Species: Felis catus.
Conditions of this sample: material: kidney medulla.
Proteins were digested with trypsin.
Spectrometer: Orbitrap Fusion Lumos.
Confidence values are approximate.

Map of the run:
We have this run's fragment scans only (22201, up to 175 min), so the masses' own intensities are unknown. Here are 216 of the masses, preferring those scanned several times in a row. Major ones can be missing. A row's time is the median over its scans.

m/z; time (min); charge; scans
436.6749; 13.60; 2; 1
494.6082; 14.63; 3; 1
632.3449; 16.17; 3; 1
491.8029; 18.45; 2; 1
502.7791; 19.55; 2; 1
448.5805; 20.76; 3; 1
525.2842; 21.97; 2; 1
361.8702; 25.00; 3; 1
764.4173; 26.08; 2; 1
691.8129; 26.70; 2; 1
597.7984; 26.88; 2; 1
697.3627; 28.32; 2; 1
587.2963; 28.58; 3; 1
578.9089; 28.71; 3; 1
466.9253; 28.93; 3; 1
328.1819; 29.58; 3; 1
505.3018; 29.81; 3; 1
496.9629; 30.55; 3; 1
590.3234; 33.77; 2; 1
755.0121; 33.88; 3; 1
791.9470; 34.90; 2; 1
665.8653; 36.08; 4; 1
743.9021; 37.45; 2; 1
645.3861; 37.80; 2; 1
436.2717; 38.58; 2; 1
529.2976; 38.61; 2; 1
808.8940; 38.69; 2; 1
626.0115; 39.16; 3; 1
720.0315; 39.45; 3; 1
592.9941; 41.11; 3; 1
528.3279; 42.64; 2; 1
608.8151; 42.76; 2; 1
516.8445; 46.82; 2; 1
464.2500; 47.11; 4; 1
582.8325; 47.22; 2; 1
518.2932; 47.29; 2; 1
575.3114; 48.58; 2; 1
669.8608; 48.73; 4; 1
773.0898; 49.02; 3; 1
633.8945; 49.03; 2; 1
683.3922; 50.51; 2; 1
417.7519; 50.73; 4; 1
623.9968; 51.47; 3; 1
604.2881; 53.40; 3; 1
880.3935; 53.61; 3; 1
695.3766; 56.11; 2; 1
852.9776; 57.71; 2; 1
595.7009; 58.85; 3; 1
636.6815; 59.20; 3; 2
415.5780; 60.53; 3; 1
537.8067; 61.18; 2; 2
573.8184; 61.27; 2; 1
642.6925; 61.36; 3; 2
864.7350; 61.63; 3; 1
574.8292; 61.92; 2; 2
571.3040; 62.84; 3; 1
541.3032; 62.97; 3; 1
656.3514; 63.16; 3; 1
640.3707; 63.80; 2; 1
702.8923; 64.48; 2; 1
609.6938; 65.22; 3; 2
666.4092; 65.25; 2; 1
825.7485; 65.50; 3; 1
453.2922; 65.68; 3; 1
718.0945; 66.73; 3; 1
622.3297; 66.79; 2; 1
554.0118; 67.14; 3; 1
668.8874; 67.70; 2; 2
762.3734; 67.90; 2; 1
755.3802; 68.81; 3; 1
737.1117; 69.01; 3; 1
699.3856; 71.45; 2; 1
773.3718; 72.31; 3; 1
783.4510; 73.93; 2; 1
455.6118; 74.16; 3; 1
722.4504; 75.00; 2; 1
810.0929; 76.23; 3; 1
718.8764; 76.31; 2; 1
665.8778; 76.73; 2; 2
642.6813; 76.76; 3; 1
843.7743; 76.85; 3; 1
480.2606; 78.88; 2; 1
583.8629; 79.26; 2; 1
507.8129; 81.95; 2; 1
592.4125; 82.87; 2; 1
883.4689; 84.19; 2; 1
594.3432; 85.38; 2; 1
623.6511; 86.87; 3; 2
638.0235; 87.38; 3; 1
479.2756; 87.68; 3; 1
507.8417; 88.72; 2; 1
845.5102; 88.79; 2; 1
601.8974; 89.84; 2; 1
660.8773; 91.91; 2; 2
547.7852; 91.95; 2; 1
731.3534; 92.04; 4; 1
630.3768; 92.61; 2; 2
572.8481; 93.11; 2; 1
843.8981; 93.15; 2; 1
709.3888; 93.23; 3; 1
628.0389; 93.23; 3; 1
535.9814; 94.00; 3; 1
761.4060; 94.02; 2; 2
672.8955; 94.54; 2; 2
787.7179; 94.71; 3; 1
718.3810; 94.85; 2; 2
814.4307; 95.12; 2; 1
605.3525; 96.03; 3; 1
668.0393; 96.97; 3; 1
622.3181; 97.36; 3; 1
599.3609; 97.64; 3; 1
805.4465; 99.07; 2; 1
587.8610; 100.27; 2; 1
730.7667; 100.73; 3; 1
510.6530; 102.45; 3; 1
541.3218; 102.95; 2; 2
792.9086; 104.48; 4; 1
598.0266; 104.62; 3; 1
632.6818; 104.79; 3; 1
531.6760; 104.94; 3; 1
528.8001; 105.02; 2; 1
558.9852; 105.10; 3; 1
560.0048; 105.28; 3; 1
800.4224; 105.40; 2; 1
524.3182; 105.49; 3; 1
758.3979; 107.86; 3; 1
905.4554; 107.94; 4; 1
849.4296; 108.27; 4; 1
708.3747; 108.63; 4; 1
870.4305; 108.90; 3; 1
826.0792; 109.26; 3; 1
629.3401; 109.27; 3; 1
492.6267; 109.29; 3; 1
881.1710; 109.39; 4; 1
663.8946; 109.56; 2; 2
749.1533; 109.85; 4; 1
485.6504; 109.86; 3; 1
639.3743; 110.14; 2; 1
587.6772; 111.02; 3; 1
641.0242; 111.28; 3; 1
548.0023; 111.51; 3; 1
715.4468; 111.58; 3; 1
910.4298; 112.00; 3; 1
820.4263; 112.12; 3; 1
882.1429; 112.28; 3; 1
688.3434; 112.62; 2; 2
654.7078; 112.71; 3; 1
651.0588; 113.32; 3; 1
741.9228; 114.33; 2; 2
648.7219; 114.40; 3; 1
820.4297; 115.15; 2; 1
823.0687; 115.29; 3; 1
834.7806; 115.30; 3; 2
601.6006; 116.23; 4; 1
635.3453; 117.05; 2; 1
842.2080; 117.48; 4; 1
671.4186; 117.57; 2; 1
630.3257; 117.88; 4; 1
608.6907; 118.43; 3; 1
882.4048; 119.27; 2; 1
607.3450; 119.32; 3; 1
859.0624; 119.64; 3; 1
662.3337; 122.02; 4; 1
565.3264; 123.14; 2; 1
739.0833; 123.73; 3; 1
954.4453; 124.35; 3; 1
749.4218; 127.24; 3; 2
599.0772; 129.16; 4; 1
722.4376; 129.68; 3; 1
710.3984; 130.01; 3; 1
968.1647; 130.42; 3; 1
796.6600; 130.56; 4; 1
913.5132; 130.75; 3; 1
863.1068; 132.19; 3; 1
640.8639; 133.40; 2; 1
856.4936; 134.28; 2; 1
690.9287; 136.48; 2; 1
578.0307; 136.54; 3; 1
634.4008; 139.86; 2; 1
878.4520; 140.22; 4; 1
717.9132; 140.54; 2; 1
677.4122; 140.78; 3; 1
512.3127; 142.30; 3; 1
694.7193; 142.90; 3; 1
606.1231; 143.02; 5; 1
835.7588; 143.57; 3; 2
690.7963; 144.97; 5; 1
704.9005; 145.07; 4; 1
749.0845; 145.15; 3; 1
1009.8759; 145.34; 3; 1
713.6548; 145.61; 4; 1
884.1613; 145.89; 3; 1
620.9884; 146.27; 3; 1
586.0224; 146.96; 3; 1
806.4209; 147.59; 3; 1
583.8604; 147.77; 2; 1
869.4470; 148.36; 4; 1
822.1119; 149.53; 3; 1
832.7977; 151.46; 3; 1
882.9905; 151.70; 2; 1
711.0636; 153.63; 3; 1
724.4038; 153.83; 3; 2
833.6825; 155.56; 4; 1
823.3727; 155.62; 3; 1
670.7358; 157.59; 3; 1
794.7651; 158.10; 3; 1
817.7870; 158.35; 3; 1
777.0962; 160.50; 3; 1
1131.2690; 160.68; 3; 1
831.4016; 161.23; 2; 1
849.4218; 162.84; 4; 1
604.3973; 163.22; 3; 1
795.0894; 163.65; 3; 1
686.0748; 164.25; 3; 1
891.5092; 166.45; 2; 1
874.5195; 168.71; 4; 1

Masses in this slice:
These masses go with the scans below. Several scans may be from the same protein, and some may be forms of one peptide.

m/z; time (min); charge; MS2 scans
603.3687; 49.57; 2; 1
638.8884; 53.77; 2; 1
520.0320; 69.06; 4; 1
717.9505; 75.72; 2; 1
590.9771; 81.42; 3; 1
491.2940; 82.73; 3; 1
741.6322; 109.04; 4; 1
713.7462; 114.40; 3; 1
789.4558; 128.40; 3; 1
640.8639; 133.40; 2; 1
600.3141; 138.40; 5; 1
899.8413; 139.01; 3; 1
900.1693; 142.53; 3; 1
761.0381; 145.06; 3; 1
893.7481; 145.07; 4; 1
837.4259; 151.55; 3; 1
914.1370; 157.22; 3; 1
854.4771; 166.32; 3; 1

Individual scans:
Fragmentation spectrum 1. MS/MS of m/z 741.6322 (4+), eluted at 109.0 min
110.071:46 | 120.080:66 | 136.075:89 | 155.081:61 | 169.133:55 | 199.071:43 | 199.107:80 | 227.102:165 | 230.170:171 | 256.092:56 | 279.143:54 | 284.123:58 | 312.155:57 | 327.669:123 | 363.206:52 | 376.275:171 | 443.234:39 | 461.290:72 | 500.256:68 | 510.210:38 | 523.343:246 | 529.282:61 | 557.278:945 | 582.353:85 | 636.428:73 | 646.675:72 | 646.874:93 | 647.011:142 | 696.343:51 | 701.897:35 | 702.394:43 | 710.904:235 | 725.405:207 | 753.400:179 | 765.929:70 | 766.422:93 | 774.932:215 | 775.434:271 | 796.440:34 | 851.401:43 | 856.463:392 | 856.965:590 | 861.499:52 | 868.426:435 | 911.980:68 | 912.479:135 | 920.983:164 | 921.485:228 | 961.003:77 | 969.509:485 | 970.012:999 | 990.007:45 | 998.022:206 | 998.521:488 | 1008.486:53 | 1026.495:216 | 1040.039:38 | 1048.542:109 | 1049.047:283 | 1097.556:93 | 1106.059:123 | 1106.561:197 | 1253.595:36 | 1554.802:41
Leading candidate: RQASGGPVDTGPEYQQELERELFK(tmt)
Confidence in the match: 99%
Protein: ATP synthase peripheral stalk subunit F6, mitochondrial (ATP5PF, A0ABI7YEX0)
Interpreted peaks:
imm F 120.08
imm Y 136.08
int. GP 155.08
int. PE-CO 199.11
int. PE 227.10
cleaved tag 230.17
b6++ 279.14
int. GPE 284.12
int. PVD 312.16
b7++ 327.67
y1 376.28
b4 443.23
y5++ 461.29
b5 500.26
y2 523.34
a6 529.28
b6 557.28
y7++ 582.35
y3 636.43
y13+++ 646.68
y8++ 646.87
y13+++ 13C 647.01
y9-H2O++ 701.90
y9-NH3++ 702.39
y9++ 710.90
a8 725.41
b8 753.40
y10-H2O++ 765.93
y10-NH3++ 766.42
y10++ 774.93
y10++ 13C 775.43
b9-NH3 851.40
y11++ 856.46
y11++ 13C 856.97
b9 868.43
y12-H2O++ 911.98
y12-NH3++ 912.48
y12++ 920.98
y12++ 13C 921.49
y13-NH3++ 961.00
y13++ 969.51
y13++ 13C 970.01
y14++ 998.02
y14++ 13C 998.52
b11-H2O 1008.49
b11 1026.50
y15-NH3++ 1040.04
y15++ 1048.54
y16++ 1106.06
y16++ 13C 1106.56

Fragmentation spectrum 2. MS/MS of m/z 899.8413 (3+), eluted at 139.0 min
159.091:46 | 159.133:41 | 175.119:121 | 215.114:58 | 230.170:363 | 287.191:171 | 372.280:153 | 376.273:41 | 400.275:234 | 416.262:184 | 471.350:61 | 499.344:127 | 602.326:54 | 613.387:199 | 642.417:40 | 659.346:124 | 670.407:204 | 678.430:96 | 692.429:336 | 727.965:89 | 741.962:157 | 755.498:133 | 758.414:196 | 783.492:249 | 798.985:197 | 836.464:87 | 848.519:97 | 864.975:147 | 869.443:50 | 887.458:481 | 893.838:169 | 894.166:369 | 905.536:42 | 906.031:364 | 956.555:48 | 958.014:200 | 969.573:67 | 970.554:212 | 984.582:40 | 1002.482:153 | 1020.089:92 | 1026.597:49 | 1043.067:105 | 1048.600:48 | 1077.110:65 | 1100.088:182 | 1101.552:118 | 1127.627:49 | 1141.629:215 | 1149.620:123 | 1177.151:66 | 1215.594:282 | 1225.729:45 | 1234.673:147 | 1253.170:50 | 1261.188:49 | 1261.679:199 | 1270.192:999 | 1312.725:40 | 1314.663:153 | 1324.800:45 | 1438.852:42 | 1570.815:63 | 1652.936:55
Leading candidate: (tmt)-GLVNGLWGK(tmt)VNVDEVGGEALGR
Confidence in the match: 99%
Protein: Hemoglobin subunit beta-A/B (HBB, P07412) (or a close relative)
Interpreted peaks:
imm W 159.09
y1 175.12
y2-NH3 215.11
cleaved tag 230.17
b1 287.19
a2 372.28
b2 400.28
y4 416.26
a3 471.35
b3 499.34
y6 602.33
b4 613.39
a5 642.42
y7 659.35
b5 670.41
b9++ 692.43
b10++ 741.96
a6 755.50
y8 758.41
b6 783.49
b11++ 798.99
y14++ 836.46
b12++ 848.52
y15++ 864.98
y9-H2O 869.44
y9 887.46
prec-H2O+++ 893.84
prec-NH3+++ 894.17
b13++ 906.03
y16++ 958.01
b7 969.57
b14++ 970.55
y10 1002.48
b15++ 1020.09
b8 1026.60
y18++ 1043.07
b16++ 1048.60
b17++ 1077.11
y19++ 1100.09
y11 1101.55
b18++ 1141.63
y20++ 1149.62
b19++ 1177.15
y12 1215.59
y13 1314.66

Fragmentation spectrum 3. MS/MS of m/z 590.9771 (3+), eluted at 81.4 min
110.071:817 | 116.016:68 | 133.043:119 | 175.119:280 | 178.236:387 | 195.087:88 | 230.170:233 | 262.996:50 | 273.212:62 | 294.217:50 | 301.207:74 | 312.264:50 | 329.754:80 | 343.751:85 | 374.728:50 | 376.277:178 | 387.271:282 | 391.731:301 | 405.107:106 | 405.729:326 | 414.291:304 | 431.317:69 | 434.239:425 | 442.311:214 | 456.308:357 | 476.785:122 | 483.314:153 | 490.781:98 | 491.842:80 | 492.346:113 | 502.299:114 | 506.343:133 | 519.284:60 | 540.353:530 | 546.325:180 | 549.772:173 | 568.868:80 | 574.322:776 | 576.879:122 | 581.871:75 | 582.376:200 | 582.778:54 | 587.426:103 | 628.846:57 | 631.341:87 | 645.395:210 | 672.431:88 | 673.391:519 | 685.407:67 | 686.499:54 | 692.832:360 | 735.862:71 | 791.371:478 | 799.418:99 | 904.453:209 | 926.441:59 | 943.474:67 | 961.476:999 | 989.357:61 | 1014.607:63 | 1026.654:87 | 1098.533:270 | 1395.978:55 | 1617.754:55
Leading candidate: (tmt)-ALC(cam)VHGIC(cam)EDLVR
Confidence in the match: 99%
Protein: Cubilin (CUBN, A0ABI7YTC7)
Interpreted peaks:
imm H 110.07
imm C(cam) 133.04
y1 175.12
int. HG 195.09
cleaved tag 230.17
a1 273.21
b1 301.21
y3 387.27
int. C(cam)ED 405.11
b5++ 405.73
b2 414.29
b6++ 434.24
b7++ 490.78
y4 502.30
a3 546.33
y9++ 549.77
b3 574.32
y5 631.34
a4 645.40
b4 673.39
b10++ 692.83
y12++ 735.86
y6 791.37
y7 904.45
y8-H2O 943.47
y8 961.48
y9 1098.53

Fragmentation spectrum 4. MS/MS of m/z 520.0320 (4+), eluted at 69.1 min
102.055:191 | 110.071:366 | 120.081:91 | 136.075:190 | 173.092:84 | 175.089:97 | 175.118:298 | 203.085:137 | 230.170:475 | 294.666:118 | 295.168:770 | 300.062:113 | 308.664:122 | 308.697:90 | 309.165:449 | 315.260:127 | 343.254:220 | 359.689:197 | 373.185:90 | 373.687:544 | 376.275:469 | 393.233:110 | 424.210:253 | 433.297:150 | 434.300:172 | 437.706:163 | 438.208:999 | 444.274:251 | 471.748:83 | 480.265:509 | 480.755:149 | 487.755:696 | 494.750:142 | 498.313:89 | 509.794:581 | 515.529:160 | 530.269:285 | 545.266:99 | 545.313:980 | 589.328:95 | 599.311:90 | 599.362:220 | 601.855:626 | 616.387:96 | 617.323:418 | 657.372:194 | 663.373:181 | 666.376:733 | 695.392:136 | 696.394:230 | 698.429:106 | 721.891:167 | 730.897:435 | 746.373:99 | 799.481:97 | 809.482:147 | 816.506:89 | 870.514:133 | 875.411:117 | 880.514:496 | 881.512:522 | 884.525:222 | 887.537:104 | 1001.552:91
Leading candidate: (tmt)-YSHEEIAMATVTALRR
Confidence in the match: 99%
Protein: Fructose-bisphosphate aldolase (ALDOA, A0ABI7ZTN8)
Interpreted peaks:
imm E 102.06
imm H 110.07
imm Y 136.08
int. AT 173.09
int. AM-CO 175.09
y1 175.12
int. AM 203.09
cleaved tag 230.17
y5++ 308.70
b3++ 309.17
b4++ 373.69
b1 393.23
b5++ 438.21
y8++ 444.27
b2 480.27
b6++ 494.75
y4-NH3 498.31
y9++ 509.79
prec-H2O++++ 515.53
b7++ 530.27
y10++ 545.31
a3 589.33
b3-H2O 599.31
y5-NH3 599.36
y11++ 601.86
y5 616.39
b3 617.32
y12-H2O++ 657.37
y12++ 666.38
y6-NH3 698.43
y13-H2O++ 721.89
y13++ 730.90
b4 746.37
y7-NH3 799.48
y7 816.51
y8-NH3 870.51
b5 875.41
y8 887.54
y9-NH3 1001.55

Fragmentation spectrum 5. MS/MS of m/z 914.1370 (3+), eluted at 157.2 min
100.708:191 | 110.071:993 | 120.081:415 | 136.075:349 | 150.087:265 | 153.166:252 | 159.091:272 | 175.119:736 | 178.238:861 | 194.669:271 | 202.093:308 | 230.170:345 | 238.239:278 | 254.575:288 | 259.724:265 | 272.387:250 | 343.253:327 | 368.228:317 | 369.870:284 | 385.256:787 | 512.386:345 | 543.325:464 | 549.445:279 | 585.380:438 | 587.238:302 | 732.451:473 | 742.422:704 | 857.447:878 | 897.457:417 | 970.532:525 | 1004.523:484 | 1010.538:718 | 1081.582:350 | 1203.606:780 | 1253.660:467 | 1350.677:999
Leading candidate: (tmt)-LLEFYDATAHFAQGLEMAQLSR
Confidence in the match: 99%
Protein: Conserved oligomeric Golgi complex subunit 7 (COG7, A0ABI7ZMU3)
Interpreted peaks:
imm H 110.07
imm F 120.08
imm Y 136.08
y1 175.12
cleaved tag 230.17
b1 343.25
b3 585.38
b4 732.45
b14++ 897.46
y9 1004.52
b6 1010.54
b7 1081.58
y11 1203.61
b9 1253.66
y12 1350.68

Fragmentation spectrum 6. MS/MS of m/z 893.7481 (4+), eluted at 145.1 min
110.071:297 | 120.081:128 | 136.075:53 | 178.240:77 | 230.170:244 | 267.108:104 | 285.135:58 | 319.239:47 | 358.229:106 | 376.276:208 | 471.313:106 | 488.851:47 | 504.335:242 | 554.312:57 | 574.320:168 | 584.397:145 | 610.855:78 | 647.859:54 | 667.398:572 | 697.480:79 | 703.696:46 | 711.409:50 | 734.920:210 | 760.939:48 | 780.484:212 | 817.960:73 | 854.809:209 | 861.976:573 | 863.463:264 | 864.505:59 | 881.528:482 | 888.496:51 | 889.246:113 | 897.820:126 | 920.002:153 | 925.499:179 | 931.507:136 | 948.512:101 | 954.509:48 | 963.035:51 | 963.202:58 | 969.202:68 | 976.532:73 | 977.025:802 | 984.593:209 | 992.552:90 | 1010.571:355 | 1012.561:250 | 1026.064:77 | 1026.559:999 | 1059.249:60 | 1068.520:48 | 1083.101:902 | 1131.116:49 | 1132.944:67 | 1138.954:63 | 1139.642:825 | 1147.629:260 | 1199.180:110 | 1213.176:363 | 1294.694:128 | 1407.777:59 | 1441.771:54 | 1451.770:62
Leading candidate: (tmt)-QLLLTADDRVNPC(cam)IGGVILFHETLYQK(tmt)
Confidence in the match: 99%
Protein: Fructose-bisphosphate aldolase (ALDOA, A0ABI7ZTN8)
Interpreted peaks:
imm H 110.07
imm F 120.08
imm Y 136.08
cleaved tag 230.17
int. HE 267.11
int. FH 285.14
b1 358.23
y1 376.28
b2 471.31
y2 504.34
y7++ 574.32
b3 584.40
y8++ 647.86
y3 667.40
b4 697.48
b11++ 734.92
y10++ 760.94
y4 780.48
b21+++ 854.81
b13++ 863.46
y5-NH3 864.51
y5 881.53
prec-H2O++++ 889.25
b22+++ 897.82
b14++ 920.00
b23+++ 931.51
b15++ 948.51
b24+++ 969.20
b16++ 977.03
b7 984.59
y6-H2O 992.55
y6 1010.57
b17++ 1026.56
b18++ 1083.10
b19++ 1139.64
y7 1147.63
b20++ 1213.18
y8 1294.69
y9 1407.78

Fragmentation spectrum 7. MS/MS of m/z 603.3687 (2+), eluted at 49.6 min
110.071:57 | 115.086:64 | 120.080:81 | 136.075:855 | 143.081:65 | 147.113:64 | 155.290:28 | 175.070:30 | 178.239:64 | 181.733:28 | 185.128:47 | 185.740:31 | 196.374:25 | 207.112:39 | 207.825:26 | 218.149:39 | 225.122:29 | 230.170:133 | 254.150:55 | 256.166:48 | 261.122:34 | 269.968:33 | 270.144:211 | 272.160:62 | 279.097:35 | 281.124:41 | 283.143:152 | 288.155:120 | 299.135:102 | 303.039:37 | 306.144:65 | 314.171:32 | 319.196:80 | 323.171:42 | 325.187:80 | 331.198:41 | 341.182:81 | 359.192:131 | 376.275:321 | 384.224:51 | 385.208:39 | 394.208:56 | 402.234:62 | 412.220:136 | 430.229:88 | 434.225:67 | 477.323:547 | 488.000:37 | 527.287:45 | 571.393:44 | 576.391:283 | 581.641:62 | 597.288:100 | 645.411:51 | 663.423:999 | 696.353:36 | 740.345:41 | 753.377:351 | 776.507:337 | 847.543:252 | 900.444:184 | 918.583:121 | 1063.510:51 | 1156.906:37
Leading candidate: SSIAAISVTK(tmt)
Confidence in the match: 99%
Protein: AIG1-type G domain-containing protein (A0ABI8AAE0)
Interpreted peaks:
int. AA-CO 115.09
int. AA 143.08
b2 175.07
int. IA 185.13
cleaved tag 230.17
int. SIA-H2O 254.15
int. IAA 256.17
b3-H2O 270.14
int. SIA 272.16
b3 288.16
a4 331.20
b4-H2O 341.18
b4 359.19
y1 376.28
a5 402.23
b5-H2O 412.22
b5 430.23
y2 477.32
y3 576.39
y4-H2O 645.41
y4 663.42
y5 776.51
y6 847.54
y7 918.58

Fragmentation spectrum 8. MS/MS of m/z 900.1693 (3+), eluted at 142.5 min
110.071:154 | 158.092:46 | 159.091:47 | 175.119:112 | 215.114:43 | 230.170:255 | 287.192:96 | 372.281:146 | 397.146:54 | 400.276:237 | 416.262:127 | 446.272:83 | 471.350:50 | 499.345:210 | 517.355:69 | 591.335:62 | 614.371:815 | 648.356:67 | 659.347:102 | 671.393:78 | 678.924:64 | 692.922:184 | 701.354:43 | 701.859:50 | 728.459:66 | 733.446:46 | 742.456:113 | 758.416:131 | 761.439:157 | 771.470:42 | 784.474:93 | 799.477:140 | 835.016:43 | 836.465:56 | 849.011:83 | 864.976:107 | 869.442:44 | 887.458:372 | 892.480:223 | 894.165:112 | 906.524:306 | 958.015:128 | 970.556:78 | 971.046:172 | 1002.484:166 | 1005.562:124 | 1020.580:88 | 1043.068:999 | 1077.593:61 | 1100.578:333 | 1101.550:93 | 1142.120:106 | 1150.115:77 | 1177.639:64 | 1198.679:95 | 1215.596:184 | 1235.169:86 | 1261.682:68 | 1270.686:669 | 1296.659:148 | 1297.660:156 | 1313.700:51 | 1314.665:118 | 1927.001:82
Against scan 2, the neutral mass is about 0.98 Da heavier. The peaks in common include scan 2's y10, y11, y12, y13, y14++, y15++, y16++ and y18++. Moved by the same mass, divided by the ion's charge: that scan's b4 to 614.37, b5 to 671.39, b6 to 784.47, b7 to 970.56, b9++ to 692.92.
Leading candidate: (tmt)-GLVN(deam)GLWGK(tmt)VNVDEVGGEALGR
Confidence in the match: 99%
Protein: Hemoglobin subunit beta-A/B (HBB, P07412) (or a close relative)
Interpreted peaks:
y1-NH3 158.09
imm W 159.09
y1 175.12
y2-NH3 215.11
cleaved tag 230.17
b1 287.19
a2 372.28
b2 400.28
y4 416.26
a3 471.35
b3 499.35
b4 614.37
y7 659.35
b5 671.39
b9++ 692.92
b10-H2O++ 733.45
b10++ 742.46
y8 758.42
b6 784.47
b11++ 799.48
y14++ 836.47
b12++ 849.01
y15++ 864.98
y9-H2O 869.44
y9 887.46
prec-H2O+++ 894.17
b13++ 906.52
y16++ 958.02
b7 970.56
b14++ 971.05
y10 1002.48
b15++ 1020.58
y18++ 1043.07
b17++ 1077.59
y19++ 1100.58
y11 1101.55
b18++ 1142.12
y20++ 1150.12
b19++ 1177.64
y12 1215.60
y13-H2O 1296.66
y13-H2O 13C 1297.66
y13 1314.67

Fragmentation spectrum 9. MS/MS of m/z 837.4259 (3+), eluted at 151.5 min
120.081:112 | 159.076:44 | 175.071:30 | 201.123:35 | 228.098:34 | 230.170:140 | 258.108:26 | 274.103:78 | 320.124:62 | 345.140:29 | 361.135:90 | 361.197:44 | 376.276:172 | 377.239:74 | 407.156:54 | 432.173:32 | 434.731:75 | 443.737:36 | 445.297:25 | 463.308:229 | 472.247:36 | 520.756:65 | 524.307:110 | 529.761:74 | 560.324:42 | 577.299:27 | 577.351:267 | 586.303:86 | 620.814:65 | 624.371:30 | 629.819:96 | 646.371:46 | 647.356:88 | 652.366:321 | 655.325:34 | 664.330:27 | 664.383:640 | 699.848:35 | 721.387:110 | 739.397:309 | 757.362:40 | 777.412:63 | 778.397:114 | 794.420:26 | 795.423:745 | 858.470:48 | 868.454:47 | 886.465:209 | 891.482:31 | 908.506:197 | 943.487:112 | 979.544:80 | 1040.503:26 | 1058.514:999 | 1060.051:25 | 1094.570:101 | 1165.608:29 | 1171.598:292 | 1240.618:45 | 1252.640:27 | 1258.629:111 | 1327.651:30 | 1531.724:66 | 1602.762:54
Leading candidate: (tmt)-FFQSFGDLSSADAIMSNSK(tmt)
Confidence in the match: 99%
Protein: a variant or close relative of Hemoglobin subunit beta-A/B (HBB, P07412)
Interpreted peaks:
imm F 120.08
int. SA 159.08
int. SS 175.07
int. LS 201.12
cleaved tag 230.17
int. ADA 258.11
int. SAD 274.10
int. FGD 320.12
int. SADA 345.14
int. SSAD 361.14
y1 376.28
b1 377.24
int. SFGD 407.16
y2-H2O 445.30
y2 463.31
b2 524.31
y3-NH3 560.32
y3 577.35
a3 624.37
y4-H2O 646.37
y4-NH3 647.36
b3 652.37
y4 664.38
b4-H2O 721.39
b4 739.40
y5-H2O 777.41
y5-NH3 778.40
y5 795.42
a5 858.47
b5-H2O 868.45
b5 886.47
y6-NH3 891.48
y6 908.51
b6 943.49
y7 979.54
b7-H2O 1040.50
b7 1058.51
y8 1094.57
y9 1165.61
b8 1171.60
b9-H2O 1240.62
y10 1252.64
b9 1258.63
b10-H2O 1327.65
b12 1531.72
b13 1602.76

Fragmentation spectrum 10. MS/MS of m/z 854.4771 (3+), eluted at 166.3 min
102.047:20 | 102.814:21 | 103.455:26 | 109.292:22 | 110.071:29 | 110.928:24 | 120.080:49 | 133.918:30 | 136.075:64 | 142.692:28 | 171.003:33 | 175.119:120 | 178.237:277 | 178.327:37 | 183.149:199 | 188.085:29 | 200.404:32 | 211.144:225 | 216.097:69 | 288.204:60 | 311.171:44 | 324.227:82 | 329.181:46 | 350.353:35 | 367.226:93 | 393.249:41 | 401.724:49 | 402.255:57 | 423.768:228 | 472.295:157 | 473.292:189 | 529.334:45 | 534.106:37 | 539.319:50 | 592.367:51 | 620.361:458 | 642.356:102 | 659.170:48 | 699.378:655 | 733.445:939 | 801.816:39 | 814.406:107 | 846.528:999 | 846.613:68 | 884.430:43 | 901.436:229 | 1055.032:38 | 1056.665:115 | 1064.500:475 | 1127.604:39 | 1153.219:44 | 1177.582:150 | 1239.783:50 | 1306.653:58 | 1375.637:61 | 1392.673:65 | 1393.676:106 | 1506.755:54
Leading candidate: (tmt)-TAAFLLPILSQIYSDGPGEALR
Confidence in the match: 99%
Protein: RNA helicase (DDX3X, A0ABI7VTC2)
Interpreted peaks:
imm F 120.08
imm Y 136.08
y1 175.12
int. LP-CO 183.15
int. LP 211.14
int. SQ 216.10
y2 288.20
int. LSQ-H2O 311.17
int. LLP 324.23
int. LSQ 329.18
b2 402.26
b3 473.29
int. PILSQ 539.32
a4 592.37
b4 620.36
y6 642.36
y7 699.38
b5 733.45
y8 814.41
b6 846.53
y9 901.44
b8 1056.67
y10 1064.50
y11 1177.58
y13-NH3 1375.64
y13 1392.67
y13 13C 1393.68

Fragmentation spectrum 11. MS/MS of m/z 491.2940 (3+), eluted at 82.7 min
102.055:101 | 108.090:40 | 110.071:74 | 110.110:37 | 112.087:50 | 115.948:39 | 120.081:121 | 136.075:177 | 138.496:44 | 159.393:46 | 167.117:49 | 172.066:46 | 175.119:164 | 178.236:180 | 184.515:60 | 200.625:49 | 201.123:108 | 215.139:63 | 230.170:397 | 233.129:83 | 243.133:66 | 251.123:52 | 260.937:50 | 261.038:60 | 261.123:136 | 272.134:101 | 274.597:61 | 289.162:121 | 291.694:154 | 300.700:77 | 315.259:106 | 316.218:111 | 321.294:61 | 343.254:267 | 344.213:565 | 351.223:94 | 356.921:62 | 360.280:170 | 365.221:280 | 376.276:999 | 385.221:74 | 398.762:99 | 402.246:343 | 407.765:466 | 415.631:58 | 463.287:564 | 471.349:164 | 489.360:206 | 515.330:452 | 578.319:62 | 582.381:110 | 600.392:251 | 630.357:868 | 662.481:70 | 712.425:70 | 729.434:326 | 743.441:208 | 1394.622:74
Leading candidate: LK(tmt)EEIDLLNR
Confidence in the match: 99%
Protein: Pro-apoptotic WT1 regulator (PAWR, A0ABI7X3A6)
Interpreted peaks:
imm E 102.06
imm R-NH3 112.09
y1 175.12
cleaved tag 230.17
y2-NH3 272.13
y2 289.16
b3-H2O++ 291.69
b3++ 300.70
b4++ 365.22
y3-NH3 385.22
y3 402.25
b2 471.35
y4 515.33
b3-H2O 582.38
b3 600.39
y5 630.36
b4 729.43
y6 743.44

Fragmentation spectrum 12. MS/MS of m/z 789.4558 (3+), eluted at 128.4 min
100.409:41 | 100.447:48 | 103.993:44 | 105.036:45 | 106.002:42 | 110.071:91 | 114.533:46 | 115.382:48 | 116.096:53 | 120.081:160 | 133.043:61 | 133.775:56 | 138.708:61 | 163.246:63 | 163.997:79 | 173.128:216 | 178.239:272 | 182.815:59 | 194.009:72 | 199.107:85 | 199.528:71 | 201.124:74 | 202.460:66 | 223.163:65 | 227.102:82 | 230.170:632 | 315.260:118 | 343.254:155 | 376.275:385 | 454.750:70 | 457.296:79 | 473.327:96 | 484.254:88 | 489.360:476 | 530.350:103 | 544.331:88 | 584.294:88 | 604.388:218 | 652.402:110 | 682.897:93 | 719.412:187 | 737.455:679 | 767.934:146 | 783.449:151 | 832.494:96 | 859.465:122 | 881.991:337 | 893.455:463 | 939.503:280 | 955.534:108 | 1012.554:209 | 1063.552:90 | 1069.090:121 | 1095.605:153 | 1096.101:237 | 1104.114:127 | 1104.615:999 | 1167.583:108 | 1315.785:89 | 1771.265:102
Leading candidate: (tmt)-LNSFSDGLK(tmt)NIDDLK(tmt)
Confidence in the match: 99%
Protein: Hemoglobin subunit beta-A/B (HBB, P07412) (or a close relative)
Interpreted peaks:
imm F 120.08
cleaved tag 230.17
a1 315.26
b1 343.25
y1 376.28
b2 457.30
y2 489.36
b3 544.33
y3 604.39
y7++ 652.40
y4 719.41
y9++ 737.46
b10++ 767.93
prec-H2O+++ 783.45
y5 832.49
b12++ 881.99
b6 893.46
b13++ 939.50
y13++ 955.53
y14++ 1012.55
b8 1063.55

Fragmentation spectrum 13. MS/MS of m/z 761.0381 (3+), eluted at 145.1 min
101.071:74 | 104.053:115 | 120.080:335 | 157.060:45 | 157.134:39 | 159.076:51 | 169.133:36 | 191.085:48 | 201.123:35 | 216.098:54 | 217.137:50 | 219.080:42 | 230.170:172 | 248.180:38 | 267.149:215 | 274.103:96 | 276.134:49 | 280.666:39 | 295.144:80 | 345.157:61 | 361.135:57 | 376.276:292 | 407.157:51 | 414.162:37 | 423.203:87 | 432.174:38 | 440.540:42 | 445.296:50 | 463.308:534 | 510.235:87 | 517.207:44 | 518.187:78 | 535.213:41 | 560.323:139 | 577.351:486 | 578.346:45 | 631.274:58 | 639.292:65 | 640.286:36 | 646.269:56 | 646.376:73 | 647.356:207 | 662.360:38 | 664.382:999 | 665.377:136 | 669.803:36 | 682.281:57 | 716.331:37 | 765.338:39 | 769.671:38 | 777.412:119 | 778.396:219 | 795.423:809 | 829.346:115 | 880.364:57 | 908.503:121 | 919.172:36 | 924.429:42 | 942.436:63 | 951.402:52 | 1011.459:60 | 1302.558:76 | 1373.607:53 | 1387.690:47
Compared with scan 9, this peptide measures about 229.16 Da lighter. Shared peaks include that scan's y1, y2, y3, y4, y5 and y6. Shifted by that mass: that scan's b2 to 295.14, b3 to 423.20, b4 to 510.24, b7 to 829.35, b8 to 942.44.
Leading candidate: FFQSFGDLSSADAIMSNSK(tmt)
Confidence in the match: 99%
Protein: a variant or close relative of Hemoglobin subunit beta-A/B (HBB, P07412)
Interpreted peaks:
imm Q 101.07
imm M 104.05
imm F 120.08
int. SA 159.08
int. MS-CO 191.09
int. LS 201.12
int. QS 216.10
int. MS 219.08
cleaved tag 230.17
a2 267.15
int. SAD 274.10
int. FQ 276.13
y3-NH3++ 280.67
b2 295.14
int. SSAD 361.14
y1 376.28
int. SFGD 407.16
b3 423.20
y2-H2O 445.30
y2 463.31
b4 510.24
y3-NH3 560.32
y3 577.35
b5-H2O 639.29
y4-H2O 646.38
y4-NH3 647.36
y4 664.38
y5-H2O 777.41
y5-NH3 778.40
y5 795.42
b7 829.35
y6 908.50
b8-H2O 924.43
b8 942.44
b9-H2O 1011.46
b12 1302.56
b13 1373.61

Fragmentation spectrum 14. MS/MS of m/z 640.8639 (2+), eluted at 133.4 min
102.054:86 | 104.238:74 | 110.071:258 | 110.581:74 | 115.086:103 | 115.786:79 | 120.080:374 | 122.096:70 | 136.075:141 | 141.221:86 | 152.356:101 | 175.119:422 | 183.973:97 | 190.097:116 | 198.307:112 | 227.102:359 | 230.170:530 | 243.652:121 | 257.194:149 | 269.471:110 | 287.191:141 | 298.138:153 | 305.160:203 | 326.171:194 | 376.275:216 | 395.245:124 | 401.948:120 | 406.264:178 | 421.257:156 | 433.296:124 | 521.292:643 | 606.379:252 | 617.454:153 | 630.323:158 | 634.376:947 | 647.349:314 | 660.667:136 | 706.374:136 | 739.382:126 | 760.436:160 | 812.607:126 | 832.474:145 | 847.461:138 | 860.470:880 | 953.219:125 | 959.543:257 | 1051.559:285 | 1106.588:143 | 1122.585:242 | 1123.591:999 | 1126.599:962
Leading candidate: (tmt)-GFSIPEVFR
Confidence in the match: 99%
Protein: Chloride intracellular channel protein (CLIC1, A0ABI7Y7D5)
Interpreted peaks:
imm E 102.05
imm F 120.08
y1 175.12
int. PE 227.10
cleaved tag 230.17
b1 287.19
y2-NH3 305.16
int. PEV 326.17
a2 406.26
y3 421.26
b3 521.29
a4 606.38
y5-NH3 630.32
b4 634.38
y5 647.35
y6 760.44
a6 832.47
y7 847.46
b6 860.47
b7 959.54

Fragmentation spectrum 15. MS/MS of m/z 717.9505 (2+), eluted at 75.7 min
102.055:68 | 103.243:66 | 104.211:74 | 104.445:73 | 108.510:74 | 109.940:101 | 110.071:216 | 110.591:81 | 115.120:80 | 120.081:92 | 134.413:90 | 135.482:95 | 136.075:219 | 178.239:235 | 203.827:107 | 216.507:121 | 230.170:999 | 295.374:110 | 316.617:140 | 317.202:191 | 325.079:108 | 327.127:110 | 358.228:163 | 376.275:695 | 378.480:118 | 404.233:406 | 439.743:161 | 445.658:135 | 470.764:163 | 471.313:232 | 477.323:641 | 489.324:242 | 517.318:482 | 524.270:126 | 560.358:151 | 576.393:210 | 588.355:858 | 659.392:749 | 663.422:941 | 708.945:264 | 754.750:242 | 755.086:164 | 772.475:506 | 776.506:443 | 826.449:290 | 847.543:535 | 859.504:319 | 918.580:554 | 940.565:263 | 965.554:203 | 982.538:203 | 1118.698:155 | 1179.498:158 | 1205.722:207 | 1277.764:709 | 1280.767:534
Compared with scan 7, this peptide measures about 229.16 Da heavier. Recurring here: scan 7's y1, y2, y3, y4, y5, y6 and y7. Shifted by that mass: scan 7's b2 to 404.23, b3 to 517.32, b4 to 588.36, b5 to 659.39.
Leading candidate: (tmt)-SSIAAISVTK(tmt)
Confidence in the match: 99%
Protein: AIG1-type G domain-containing protein (A0ABI8AAE0)
Interpreted peaks:
cleaved tag 230.17
b1 317.20
y1 376.28
b2 404.23
y2 477.32
a3 489.32
b3 517.32
a4 560.36
y3 576.39
b4 588.36
b5 659.39
y4 663.42
prec-H2O++ 708.95
b6 772.48
y5 776.51
y6 847.54
b7 859.50
y7 918.58
b8-H2O 940.57
y9 1118.70

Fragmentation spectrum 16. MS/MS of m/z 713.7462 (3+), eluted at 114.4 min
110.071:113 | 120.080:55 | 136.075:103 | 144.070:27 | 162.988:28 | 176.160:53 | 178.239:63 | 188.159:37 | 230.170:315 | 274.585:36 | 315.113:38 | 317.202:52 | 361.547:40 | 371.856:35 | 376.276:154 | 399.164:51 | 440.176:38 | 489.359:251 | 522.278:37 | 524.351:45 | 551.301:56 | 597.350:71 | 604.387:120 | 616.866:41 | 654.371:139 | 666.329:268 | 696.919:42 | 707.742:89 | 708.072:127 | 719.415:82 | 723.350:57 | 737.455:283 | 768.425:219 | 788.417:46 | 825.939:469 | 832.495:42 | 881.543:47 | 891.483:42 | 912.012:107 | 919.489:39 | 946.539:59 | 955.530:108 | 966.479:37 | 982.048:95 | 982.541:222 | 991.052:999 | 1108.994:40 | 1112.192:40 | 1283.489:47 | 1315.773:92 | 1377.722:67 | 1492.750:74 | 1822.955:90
Relative to scan 12, this peptide measures about 227.13 Da lighter. Recurring here: that scan's y1, y2, y3, y4, y5 and y9++. Moved by the same mass, divided by the ion's charge: that scan's b3 to 317.20 (b1 here), b6 to 666.33 (b4 here), b10++ to 654.37 (b8++ here), b12++ to 768.43 (b10++ here), b13++ to 825.94 (b11++ here).
Leading candidate: (tmt)-SFSDGLK(tmt)NIDDLK(tmt)
Confidence in the match: 99%
Protein: Hemoglobin subunit beta-A/B (HBB, P07412) (or a close relative)
Interpreted peaks:
imm F 120.08
cleaved tag 230.17
b1 317.20
y1 376.28
y2 489.36
b3 551.30
b7++ 597.35
y3 604.39
b8++ 654.37
b4 666.33
prec-H2O+++ 707.74
prec-NH3+++ 708.07
y4 719.42
b5 723.35
y9++ 737.46
b10++ 768.43
b11++ 825.94
y5 832.50
y12++ 912.01
y6 946.54

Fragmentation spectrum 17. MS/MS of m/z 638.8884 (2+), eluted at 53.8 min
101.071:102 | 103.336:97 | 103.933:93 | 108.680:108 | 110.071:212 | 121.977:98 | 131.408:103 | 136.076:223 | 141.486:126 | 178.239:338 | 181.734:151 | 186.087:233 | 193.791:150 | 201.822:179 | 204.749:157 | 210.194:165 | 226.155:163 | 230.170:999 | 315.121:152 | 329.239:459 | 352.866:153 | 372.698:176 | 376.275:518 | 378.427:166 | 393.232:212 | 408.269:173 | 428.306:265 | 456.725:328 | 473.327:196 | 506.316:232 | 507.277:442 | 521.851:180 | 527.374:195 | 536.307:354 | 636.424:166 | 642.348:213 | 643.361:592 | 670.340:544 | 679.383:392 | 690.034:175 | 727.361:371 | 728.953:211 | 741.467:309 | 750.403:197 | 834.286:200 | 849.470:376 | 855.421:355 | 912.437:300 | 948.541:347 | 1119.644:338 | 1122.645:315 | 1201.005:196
Leading candidate: (tmt)-VVVVDC(cam)K(tmt)
Confidence in the match: 99%
Protein: Mitochondrial import inner membrane translocase subunit TIM50 (A0ABI8AIN2)
Interpreted peaks:
cleaved tag 230.17
b1 329.24
y1 376.28
b2 428.31
b3 527.37
y2 536.31
b5 741.47
y4 750.40
y5 849.47
y6 948.54

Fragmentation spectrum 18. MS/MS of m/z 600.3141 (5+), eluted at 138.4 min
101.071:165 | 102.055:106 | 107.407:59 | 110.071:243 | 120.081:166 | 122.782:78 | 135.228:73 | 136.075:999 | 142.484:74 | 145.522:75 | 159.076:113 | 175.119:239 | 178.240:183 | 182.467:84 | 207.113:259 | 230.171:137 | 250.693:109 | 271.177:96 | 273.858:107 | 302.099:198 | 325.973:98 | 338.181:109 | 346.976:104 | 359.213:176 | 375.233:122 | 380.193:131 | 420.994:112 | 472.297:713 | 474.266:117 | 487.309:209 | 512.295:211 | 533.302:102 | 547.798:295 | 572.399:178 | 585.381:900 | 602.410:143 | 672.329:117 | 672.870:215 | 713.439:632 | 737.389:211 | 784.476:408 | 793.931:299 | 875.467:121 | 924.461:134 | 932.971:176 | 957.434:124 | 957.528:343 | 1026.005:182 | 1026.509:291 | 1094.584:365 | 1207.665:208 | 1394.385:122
Leading candidate: (tmt)-ELLQAYGEDYIEHLHGQFLHSLR
Confidence in the match: 99%
Protein: 11-beta-hydroxysteroid dehydrogenase type 2 (HSD11B2, A0ABI7W842)
Interpreted peaks:
imm Q 101.07
imm E 102.06
imm H 110.07
imm F 120.08
imm Y 136.08
y1 175.12
cleaved tag 230.17
y2-NH3 271.18
int. GED 302.10
int. LHS 338.18
b1 359.21
y3 375.23
int. IEH 380.19
b2 472.30
y4 512.30
y9++ 547.80
b3 585.38
y11++ 672.87
b4 713.44
y12++ 737.39
b5 784.48
y13++ 793.93
y14++ 875.47
y15-NH3++ 924.46
y15++ 932.97
y8 957.53
y17++ 1026.01
y17++ 13C 1026.51
y9 1094.58
y10 1207.67

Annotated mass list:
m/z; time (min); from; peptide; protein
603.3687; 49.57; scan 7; SSIAAISVTK(tmt); AIG1-type G domain-containing protein (A0ABI8AAE0)
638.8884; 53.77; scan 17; (tmt)-VVVVDC(cam)K(tmt); Mitochondrial import inner membrane translocase subunit TIM50 (A0ABI8AIN2)
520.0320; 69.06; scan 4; (tmt)-YSHEEIAMATVTALRR; ALDOA
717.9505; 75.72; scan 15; (tmt)-SSIAAISVTK(tmt); AIG1-type G domain-containing protein (A0ABI8AAE0)
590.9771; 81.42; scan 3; (tmt)-ALC(cam)VHGIC(cam)EDLVR; CUBN
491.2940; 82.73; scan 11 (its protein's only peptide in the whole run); LK(tmt)EEIDLLNR; PAWR (rests on one peptide)
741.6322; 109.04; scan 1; RQASGGPVDTGPEYQQELERELFK(tmt); ATP5PF
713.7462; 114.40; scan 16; (tmt)-SFSDGLK(tmt)NIDDLK(tmt); HBB (or a close relative)
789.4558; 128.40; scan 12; (tmt)-LNSFSDGLK(tmt)NIDDLK(tmt); HBB (or a close relative)
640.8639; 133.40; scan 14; (tmt)-GFSIPEVFR; CLIC1
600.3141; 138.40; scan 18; (tmt)-ELLQAYGEDYIEHLHGQFLHSLR; HSD11B2
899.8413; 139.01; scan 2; (tmt)-GLVNGLWGK(tmt)VNVDEVGGEALGR; HBB (or a close relative)
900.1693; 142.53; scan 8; (tmt)-GLVN(deam)GLWGK(tmt)VNVDEVGGEALGR; HBB (or a close relative)
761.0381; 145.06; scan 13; FFQSFGDLSSADAIMSNSK(tmt); a variant or close relative of HBB
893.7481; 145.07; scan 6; (tmt)-QLLLTADDRVNPC(cam)IGGVILFHETLYQK(tmt); ALDOA
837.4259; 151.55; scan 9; (tmt)-FFQSFGDLSSADAIMSNSK(tmt); a variant or close relative of HBB
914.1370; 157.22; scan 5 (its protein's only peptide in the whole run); (tmt)-LLEFYDATAHFAQGLEMAQLSR; COG7 (rests on one peptide)
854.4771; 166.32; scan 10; (tmt)-TAAFLLPILSQIYSDGPGEALR; DDX3X

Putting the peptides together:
- Scans 2, 8, 9, 12, 13 and 16: 4 peptides of Hemoglobin subunit beta-A/B (HBB, P07412) or of its close relatives.
- Scans 4 and 6: 2 peptides of Fructose-bisphosphate aldolase (ALDOA, A0ABI7ZTN8). These scans cover residues 140-166 and 323-338 of its 443 residues.